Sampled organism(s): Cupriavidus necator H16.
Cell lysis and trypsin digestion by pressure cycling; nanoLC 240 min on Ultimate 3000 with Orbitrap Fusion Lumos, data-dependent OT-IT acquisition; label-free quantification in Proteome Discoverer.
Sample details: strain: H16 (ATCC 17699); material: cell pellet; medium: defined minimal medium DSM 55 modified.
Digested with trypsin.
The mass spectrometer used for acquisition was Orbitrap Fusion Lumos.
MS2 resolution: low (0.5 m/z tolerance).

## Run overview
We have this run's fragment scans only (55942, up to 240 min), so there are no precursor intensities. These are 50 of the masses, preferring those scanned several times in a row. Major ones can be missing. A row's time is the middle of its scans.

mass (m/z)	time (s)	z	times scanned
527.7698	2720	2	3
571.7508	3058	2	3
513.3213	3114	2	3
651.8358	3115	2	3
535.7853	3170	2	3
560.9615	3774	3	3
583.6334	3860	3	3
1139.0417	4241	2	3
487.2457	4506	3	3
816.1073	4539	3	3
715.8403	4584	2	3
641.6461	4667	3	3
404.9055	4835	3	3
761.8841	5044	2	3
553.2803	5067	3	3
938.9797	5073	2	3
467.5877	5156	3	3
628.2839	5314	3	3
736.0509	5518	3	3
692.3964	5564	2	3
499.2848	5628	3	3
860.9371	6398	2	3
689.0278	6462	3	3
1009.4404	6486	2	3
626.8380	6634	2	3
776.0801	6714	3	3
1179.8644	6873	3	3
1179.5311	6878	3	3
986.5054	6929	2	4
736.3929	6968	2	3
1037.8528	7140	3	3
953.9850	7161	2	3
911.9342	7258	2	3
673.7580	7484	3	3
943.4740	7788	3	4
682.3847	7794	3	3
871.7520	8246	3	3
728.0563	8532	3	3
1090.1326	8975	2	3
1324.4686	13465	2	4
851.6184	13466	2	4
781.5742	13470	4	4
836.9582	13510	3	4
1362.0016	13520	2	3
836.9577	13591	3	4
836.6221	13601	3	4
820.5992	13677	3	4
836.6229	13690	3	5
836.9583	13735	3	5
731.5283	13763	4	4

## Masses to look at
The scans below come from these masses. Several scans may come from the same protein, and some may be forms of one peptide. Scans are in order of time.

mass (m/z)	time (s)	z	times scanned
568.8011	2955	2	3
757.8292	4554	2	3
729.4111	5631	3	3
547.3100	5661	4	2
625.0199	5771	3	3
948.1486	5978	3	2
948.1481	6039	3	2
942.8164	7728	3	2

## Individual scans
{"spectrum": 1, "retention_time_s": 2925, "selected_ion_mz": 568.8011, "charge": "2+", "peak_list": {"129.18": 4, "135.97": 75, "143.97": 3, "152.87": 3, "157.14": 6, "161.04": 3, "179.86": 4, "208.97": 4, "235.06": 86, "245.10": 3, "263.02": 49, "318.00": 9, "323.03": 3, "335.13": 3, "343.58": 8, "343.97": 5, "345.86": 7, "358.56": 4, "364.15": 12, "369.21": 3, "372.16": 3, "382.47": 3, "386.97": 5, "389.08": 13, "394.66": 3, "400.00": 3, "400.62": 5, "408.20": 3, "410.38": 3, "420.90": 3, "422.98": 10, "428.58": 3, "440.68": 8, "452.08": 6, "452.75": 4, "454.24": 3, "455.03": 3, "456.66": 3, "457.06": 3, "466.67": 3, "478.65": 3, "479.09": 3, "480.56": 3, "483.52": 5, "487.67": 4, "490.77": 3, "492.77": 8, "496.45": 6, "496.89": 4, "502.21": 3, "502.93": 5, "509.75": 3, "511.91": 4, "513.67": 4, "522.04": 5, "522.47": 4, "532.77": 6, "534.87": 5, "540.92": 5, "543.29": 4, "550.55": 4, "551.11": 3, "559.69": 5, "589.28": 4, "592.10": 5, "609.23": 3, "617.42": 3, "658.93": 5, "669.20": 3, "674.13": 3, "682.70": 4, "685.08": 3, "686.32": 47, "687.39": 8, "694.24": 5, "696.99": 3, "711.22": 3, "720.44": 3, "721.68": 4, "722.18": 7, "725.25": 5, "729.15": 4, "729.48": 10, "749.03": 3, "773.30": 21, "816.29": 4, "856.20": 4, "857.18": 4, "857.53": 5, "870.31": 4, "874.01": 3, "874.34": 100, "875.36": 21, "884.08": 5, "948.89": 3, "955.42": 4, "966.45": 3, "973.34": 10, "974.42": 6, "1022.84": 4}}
Match: YVTSPSIAGNK
Probability: 0.99
Protein: Thiol:disulfide interchange protein (H16_A0161, Q0KFA8)
Identified fragments:
y9 874.34
a2 235.06
b2 263.02
y7 686.32
y8 773.30
y9 13C 875.36
y4 389.08
b3 364.15
y10 or b10-NH3 973.34
a4 422.98
y3 318.00
y7^2 343.58
y7 13C 687.39
y10-H2O 955.42
y6 589.28
b2-H2O 245.10
y7-NH3 669.20
y5 502.21

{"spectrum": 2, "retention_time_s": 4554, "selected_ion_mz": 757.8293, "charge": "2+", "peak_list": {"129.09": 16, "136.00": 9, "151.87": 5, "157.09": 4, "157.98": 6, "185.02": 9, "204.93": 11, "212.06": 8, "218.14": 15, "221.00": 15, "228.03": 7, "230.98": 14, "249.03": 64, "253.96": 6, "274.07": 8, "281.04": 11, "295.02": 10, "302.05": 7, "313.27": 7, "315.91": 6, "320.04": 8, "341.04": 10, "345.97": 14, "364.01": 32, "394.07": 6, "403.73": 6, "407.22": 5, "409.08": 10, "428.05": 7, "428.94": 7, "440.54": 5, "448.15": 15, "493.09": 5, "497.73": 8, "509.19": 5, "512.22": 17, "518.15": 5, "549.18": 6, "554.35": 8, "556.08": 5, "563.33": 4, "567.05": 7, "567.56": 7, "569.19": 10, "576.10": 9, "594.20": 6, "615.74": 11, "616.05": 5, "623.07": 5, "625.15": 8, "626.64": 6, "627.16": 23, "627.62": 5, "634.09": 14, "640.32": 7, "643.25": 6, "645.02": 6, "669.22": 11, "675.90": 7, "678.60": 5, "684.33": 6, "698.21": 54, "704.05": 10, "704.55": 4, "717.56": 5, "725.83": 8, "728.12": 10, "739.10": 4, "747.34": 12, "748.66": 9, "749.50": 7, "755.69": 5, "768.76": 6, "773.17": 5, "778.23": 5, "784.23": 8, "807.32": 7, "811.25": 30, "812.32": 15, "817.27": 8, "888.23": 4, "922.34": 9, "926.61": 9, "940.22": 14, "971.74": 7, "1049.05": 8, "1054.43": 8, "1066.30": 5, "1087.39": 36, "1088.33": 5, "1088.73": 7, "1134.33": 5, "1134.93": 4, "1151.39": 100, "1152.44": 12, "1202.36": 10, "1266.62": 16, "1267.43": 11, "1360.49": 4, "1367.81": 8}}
Match: M(ox)TDPNEIADFM(ox)AK
Probability: 0.99
Protein: Thiol:disulfide interchange protein (H16_A0161, Q0KFA8)
Identified fragments:
y10 1151.39
b2 249.03
y6 698.21
b3 364.01
y7 811.25
y5 627.16
y4 512.22
y11 1266.62
y1-H2O 129.09
y7 13C 812.32
y2 218.14
a2 221.00
b2-H2O 230.98
y8 940.22
b3-H2O 345.97
y11^2 634.09
y10 13C 1152.44
y11 13C 1267.43
b6 704.05
y10^2 576.10
y8-H2O 922.34
precursor-H2O^2 748.66
y9 1054.43
b7 817.27
y12^2 684.33
y10-NH3 1134.33
b8 888.23

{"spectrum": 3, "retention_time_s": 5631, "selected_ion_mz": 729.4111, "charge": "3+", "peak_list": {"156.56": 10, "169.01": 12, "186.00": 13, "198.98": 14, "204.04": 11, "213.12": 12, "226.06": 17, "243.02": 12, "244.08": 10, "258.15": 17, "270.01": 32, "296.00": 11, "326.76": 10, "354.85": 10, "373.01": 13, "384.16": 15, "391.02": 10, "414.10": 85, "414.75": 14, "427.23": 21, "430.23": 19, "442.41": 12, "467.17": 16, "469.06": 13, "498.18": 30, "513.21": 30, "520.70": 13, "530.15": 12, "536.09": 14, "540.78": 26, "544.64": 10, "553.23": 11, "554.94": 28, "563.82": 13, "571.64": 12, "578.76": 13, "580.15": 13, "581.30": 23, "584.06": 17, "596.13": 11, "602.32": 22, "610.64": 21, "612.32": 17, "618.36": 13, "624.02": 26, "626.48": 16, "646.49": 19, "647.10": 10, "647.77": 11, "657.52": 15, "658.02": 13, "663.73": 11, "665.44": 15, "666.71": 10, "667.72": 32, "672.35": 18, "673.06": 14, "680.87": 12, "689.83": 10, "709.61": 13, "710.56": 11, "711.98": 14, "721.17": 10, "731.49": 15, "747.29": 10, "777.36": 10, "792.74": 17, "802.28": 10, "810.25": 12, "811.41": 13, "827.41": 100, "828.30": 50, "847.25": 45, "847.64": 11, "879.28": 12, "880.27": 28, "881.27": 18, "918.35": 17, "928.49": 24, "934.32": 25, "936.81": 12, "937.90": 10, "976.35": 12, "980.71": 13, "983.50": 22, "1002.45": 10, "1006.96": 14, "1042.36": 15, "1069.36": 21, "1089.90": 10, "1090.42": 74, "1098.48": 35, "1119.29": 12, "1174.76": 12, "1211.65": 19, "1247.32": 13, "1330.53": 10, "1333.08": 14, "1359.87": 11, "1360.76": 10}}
Match: ANKIADAYKIDGVPTVVVQGK
Probability: 0.99
Protein: Thiol:disulfide interchange protein (H16_A0161, Q0KFA8)
Identified fragments:
y8 827.41
y8^2 or y4-NH3 414.10
y8 13C 828.30
b8 847.25
y11 1098.48
y19^3 667.72
y5-NH3 513.21
b5 498.18
y10 983.50
b11^2 602.32
b4 427.23
y12 1211.65
y6-NH3 612.32
b2 186.00
y5 530.15
b2-NH3 169.01
y2 204.04
b10^2 544.64

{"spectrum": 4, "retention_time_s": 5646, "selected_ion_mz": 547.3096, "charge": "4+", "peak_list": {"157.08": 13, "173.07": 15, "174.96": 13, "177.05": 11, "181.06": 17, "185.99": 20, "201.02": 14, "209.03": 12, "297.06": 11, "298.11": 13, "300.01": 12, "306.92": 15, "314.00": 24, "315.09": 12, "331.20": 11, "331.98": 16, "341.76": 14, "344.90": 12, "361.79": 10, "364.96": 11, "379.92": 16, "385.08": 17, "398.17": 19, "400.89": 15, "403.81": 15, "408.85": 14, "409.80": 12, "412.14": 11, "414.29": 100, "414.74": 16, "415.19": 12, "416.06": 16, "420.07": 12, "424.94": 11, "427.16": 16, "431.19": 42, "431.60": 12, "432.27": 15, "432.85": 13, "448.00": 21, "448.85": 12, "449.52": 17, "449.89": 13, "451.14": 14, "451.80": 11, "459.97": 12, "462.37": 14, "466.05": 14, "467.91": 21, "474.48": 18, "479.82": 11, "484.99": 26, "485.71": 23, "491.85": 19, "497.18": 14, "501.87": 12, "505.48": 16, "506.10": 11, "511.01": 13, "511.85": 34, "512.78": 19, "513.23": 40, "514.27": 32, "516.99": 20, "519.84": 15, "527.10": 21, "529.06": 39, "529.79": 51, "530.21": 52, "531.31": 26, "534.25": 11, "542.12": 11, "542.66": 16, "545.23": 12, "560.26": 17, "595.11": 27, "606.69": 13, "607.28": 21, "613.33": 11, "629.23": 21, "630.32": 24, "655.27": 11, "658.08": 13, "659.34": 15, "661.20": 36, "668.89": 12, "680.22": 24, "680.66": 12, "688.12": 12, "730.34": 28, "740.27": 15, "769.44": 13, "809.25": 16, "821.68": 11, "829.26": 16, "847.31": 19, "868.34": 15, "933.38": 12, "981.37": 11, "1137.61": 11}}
The same neutral mass as scan 3, at another charge and at about the same time. Recurring here: that scan's b2, b4, b8 and y5.
Match: ANKIADAYKIDGVPTVVVQGK
Probability: 0.99
Protein: Thiol:disulfide interchange protein (H16_A0161, Q0KFA8)
Identified fragments:
y8^2 414.29
y5 530.21
y4 431.19
y5-NH3 513.23
y7 730.34
b3 or y3-H2O 314.00
y6 629.23
b2 185.99
b8 847.31
b4 427.16
b3-NH3 297.06
b6 613.33

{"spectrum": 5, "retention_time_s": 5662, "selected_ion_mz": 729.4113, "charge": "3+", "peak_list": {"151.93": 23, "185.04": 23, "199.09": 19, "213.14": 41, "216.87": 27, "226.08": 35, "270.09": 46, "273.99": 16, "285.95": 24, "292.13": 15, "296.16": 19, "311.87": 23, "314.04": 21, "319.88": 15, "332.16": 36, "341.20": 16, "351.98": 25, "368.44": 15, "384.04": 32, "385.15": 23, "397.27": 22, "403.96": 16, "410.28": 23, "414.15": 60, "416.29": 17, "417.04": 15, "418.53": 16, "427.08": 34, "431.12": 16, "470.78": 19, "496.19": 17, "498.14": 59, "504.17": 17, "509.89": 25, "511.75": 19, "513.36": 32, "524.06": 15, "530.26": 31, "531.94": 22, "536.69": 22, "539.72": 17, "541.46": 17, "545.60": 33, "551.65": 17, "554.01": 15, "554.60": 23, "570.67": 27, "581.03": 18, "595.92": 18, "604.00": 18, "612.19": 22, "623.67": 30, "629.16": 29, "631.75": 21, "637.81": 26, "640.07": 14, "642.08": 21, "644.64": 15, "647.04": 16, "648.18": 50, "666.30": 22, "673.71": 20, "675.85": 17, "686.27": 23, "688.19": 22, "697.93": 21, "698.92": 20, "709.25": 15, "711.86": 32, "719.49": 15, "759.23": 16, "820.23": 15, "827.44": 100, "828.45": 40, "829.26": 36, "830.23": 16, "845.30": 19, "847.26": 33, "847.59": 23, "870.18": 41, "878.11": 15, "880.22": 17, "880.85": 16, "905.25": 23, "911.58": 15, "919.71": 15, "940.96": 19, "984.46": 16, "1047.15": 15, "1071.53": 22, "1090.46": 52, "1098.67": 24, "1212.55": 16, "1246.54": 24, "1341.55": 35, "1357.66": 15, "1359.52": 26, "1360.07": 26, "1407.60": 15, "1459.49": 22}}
The same precursor as scan 3. Recurring here: scan 3's b4, b5, b8, y5 and y8.
Match: ANKIADAYKIDGVPTVVVQGK
Probability: 0.99
Protein: Thiol:disulfide interchange protein (H16_A0161, Q0KFA8)
Identified fragments:
y8 827.44
y8^2 or y4-NH3 414.15
b5 498.14
y8 13C 828.45
y3 332.16
b4 427.08
b8 847.26
y5 530.26
y6 629.16
b13 1359.52
a3 285.95
b7-H2O 666.30
y6-NH3 612.19
b3 314.04
y16^2 845.30
y17^2 880.22
y4 431.12

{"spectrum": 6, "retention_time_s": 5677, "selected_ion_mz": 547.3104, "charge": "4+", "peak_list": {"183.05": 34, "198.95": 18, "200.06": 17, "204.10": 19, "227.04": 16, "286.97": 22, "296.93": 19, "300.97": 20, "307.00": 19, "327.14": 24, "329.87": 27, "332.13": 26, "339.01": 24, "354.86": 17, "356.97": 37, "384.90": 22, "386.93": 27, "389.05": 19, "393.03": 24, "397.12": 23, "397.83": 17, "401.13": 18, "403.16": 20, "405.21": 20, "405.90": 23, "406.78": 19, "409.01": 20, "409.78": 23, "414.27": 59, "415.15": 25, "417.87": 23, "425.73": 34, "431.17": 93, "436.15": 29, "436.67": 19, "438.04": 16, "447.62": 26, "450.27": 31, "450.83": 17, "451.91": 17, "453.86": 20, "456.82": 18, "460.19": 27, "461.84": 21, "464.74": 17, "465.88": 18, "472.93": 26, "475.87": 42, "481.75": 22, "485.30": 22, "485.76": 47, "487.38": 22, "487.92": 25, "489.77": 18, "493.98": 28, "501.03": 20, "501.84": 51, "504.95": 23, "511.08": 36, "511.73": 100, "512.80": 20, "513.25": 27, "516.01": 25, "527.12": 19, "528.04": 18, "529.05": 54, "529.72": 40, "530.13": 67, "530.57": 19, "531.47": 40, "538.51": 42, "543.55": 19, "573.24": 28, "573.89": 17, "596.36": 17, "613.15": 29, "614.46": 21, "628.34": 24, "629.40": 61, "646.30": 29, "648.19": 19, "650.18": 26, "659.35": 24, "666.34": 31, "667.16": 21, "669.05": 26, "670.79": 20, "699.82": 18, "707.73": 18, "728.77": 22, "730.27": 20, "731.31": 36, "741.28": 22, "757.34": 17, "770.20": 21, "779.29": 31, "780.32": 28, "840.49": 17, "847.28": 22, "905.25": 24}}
The same neutral mass as scan 5, at another charge and at about the same time. Recurring here: scan 5's b8, y3, y4, y5 and y6.
Match: ANKIADAYKIDGVPTVVVQGK
Probability: 0.99
Protein: Thiol:disulfide interchange protein (H16_A0161, Q0KFA8)
Identified fragments:
y4 431.17
y5 530.13
y6 629.40
y14^3 501.84
b15^2 779.29
b6 613.15
y3 332.13
b14^2 728.77
b8 847.28
y7 730.27
y2 204.10

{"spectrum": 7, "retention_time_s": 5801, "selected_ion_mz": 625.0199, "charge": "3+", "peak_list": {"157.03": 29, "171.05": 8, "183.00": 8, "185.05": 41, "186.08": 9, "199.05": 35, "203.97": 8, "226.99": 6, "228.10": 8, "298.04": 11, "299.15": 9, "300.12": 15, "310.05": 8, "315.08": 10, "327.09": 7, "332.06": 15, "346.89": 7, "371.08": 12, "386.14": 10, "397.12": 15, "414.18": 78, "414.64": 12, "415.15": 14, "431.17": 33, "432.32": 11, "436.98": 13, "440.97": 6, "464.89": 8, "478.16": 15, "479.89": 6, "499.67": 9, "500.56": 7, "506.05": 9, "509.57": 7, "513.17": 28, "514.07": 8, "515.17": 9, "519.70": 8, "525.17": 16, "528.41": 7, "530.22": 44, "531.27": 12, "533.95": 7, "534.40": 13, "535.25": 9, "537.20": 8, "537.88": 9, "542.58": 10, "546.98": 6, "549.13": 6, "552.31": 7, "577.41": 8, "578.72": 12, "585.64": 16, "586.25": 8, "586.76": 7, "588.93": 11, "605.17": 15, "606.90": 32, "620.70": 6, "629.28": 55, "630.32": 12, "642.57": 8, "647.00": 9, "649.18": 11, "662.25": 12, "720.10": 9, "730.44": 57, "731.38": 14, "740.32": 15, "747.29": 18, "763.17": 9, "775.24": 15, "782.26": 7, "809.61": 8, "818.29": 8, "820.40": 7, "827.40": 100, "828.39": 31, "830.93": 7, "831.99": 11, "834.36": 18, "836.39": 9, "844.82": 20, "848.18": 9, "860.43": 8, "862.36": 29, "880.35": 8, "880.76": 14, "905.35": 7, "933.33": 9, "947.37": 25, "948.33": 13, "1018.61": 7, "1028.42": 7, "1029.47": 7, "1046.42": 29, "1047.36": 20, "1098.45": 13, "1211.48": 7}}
Compared with scan 4, this peptide measures about 313.17 Da lighter. Recurring here: that scan's y4, y5, y6 and y7. Moved by the same mass: that scan's b6 to 300.12 (b3 here).
Match: IADAYKIDGVPTVVVQGK
Probability: 0.99
Protein: Thiol:disulfide interchange protein (H16_A0161, Q0KFA8)
Identified fragments:
y8 827.40
y8^2 or y4-NH3 414.18
y7 730.44
y6 629.28
y5 530.22
b2 185.05
y4 431.17
y8 13C 828.39
a2 157.03
b10 1046.42
a8 862.36
y5-NH3 513.17
b9 947.37
b10 13C 1047.36
y16^2 844.82
y3 332.06
b3 300.12
b7 775.24
y7 13C 731.38
b9 13C 948.33
y11 1098.45
b6 662.25
y6 13C 630.32
y5 13C 531.27
b4 371.08
y4 13C 432.32
y3-NH3 or y6^2 315.08
y2 203.97
y17^2 880.35
y5-NH3 13C 514.07
b10-NH3 1029.47
y12 1211.48
b10-H2O 1028.42

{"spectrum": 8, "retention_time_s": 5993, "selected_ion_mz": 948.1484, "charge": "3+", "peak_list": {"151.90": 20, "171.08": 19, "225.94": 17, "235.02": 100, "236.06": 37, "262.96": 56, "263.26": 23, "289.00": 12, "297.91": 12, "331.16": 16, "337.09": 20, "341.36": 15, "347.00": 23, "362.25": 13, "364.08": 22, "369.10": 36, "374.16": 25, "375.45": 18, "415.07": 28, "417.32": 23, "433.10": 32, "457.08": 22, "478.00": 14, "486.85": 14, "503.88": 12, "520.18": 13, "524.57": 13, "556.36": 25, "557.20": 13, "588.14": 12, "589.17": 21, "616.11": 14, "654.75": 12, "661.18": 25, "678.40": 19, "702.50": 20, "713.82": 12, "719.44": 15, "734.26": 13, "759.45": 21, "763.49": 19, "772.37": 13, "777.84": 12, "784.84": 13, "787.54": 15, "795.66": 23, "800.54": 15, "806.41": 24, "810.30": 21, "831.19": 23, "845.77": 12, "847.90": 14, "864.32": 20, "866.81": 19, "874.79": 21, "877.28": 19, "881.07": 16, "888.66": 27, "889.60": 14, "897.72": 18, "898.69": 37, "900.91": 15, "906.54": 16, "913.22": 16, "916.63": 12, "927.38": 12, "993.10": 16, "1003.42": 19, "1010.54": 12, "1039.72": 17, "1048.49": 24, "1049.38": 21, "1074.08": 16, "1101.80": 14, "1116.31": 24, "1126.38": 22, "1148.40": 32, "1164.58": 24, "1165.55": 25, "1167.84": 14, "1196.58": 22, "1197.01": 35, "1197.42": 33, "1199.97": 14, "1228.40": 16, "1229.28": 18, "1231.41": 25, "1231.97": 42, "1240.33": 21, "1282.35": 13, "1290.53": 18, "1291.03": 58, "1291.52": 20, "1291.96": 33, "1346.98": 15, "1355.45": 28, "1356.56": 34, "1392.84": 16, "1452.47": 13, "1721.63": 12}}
Match: YVTSPSIAGNKQGAIQTM(ox)DYLVDQVK
Probability: 0.90
Protein: Thiol:disulfide interchange protein (H16_A0161, Q0KFA8)
Identified fragments:
a2 235.02
y24^2 1291.03
b2 262.96
y22^2 1197.01
b14-H2O 1356.56
b4-H2O or y7^2 433.10
y21^2 1148.40
y11 1355.45
y3 374.16
y9 1126.38
b3 364.08
y23^2 1240.33
y7 864.32
y11^2 678.40
b12-H2O 1228.40
y16^2 927.38
y5 588.14

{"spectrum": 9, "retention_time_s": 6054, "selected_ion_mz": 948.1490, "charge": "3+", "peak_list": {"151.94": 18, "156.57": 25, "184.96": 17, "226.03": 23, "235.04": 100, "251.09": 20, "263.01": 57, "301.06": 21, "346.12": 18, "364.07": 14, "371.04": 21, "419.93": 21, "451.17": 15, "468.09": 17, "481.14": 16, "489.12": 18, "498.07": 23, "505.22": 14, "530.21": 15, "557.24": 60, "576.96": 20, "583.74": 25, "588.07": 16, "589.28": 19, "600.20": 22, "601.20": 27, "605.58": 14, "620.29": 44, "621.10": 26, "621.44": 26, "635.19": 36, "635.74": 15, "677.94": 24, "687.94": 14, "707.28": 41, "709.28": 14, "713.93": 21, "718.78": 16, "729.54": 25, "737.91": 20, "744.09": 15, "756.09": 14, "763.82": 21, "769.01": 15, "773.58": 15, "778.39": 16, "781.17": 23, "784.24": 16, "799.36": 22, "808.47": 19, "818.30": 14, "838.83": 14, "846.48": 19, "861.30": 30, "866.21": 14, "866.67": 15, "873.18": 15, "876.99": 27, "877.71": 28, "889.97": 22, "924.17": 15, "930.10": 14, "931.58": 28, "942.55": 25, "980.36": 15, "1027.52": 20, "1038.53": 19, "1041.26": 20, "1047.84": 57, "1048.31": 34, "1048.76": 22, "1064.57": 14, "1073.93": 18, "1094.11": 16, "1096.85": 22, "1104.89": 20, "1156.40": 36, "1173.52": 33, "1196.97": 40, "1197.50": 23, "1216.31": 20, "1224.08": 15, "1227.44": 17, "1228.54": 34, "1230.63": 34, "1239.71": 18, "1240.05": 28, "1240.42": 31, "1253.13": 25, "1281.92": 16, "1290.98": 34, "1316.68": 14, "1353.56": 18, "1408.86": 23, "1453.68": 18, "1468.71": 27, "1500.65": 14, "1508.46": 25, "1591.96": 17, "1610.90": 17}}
The same precursor as scan 8. Shared peaks include scan 8's b2, b3, y5, y22^2, y23^2 and y24^2.
Match: YVTSPSIAGNKQGAIQTM(ox)DYLVDQVK
Probability: 0.90
Protein: Thiol:disulfide interchange protein (H16_A0161, Q0KFA8)
Identified fragments:
a2 235.04
b2 263.01
y19^2 1047.84
y22^2 1196.97
b6 635.19
y24^2 1290.98
b12-H2O 1228.54
y23^2 1240.42
y12 1468.71
y14^2 or b16-H2O^2 799.36
y20^2 1104.89
y7-H2O 846.48
b16^2 808.47
b3-H2O 346.12
y4 489.12
y10 1227.44
y5 588.07
b4 451.17
b5-H2O 530.21
b14^2 687.94
b3 364.07

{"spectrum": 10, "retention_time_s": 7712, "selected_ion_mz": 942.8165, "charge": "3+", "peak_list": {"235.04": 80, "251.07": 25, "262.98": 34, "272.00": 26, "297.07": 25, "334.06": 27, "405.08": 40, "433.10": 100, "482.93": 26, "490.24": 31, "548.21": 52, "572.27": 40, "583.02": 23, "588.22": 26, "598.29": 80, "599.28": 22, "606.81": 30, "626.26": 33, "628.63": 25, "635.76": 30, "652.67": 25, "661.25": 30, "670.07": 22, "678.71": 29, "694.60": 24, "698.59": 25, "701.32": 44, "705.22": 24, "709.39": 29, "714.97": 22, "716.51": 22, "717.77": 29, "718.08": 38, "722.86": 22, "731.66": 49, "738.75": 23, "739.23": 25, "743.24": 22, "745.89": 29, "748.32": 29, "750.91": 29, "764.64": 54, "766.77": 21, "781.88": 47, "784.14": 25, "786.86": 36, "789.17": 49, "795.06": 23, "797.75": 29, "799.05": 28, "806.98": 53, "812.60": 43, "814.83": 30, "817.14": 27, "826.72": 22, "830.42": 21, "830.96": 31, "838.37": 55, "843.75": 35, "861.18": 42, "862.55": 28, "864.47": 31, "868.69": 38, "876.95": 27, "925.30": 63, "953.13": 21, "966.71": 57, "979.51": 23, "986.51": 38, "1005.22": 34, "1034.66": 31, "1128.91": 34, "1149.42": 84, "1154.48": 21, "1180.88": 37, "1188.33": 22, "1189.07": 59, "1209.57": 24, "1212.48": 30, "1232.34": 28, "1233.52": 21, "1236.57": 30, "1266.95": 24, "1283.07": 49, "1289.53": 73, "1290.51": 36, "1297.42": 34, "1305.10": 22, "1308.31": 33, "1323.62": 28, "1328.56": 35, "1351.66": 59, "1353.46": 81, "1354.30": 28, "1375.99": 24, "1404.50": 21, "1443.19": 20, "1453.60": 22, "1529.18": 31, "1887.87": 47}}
Against scan 8, this peptide measures about 16.00 Da lighter. The peaks in common include that scan's b2, y5 and y7. Shifted by that mass, divided by the ion's charge: that scan's y22^2 to 1189.07, y23^2 to 1232.34, y24^2 to 1283.07.
Match: YVTSPSIAGNKQGAIQTMDYLVDQVK
Probability: 0.90
Protein: Thiol:disulfide interchange protein (H16_A0161, Q0KFA8)
Identified fragments:
a2 235.04
y22^2 1189.07
b5 548.21
y24^2 1283.07
y20^3 731.66
y6 701.32
b2 262.98
y8^2 490.24
y7 864.47
b7 748.32
y23^2 1232.34
y5 588.22
b13^2 652.67
y8 979.51

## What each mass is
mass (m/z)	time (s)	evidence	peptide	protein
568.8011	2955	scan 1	YVTSPSIAGNK	Thiol:disulfide interchange protein (Q0KFA8)
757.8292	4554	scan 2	M(ox)TDPNEIADFM(ox)AK	Thiol:disulfide interchange protein (Q0KFA8)
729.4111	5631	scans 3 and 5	ANKIADAYKIDGVPTVVVQGK	Thiol:disulfide interchange protein (Q0KFA8)
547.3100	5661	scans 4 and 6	ANKIADAYKIDGVPTVVVQGK	Thiol:disulfide interchange protein (Q0KFA8)
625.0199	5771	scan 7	IADAYKIDGVPTVVVQGK	Thiol:disulfide interchange protein (Q0KFA8)
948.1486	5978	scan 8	YVTSPSIAGNKQGAIQTM(ox)DYLVDQVK	Thiol:disulfide interchange protein (Q0KFA8)
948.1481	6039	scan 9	YVTSPSIAGNKQGAIQTM(ox)DYLVDQVK	Thiol:disulfide interchange protein (Q0KFA8)
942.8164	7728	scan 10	YVTSPSIAGNKQGAIQTMDYLVDQVK	Thiol:disulfide interchange protein (Q0KFA8)

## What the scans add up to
- Scans 1, 2, 3, 4, 5, 6, 7, 8, 9 and 10: 5 peptides of Thiol:disulfide interchange protein (H16_A0161, Q0KFA8). These scans cover residues 125-137 and 161-207 of its 211 residues.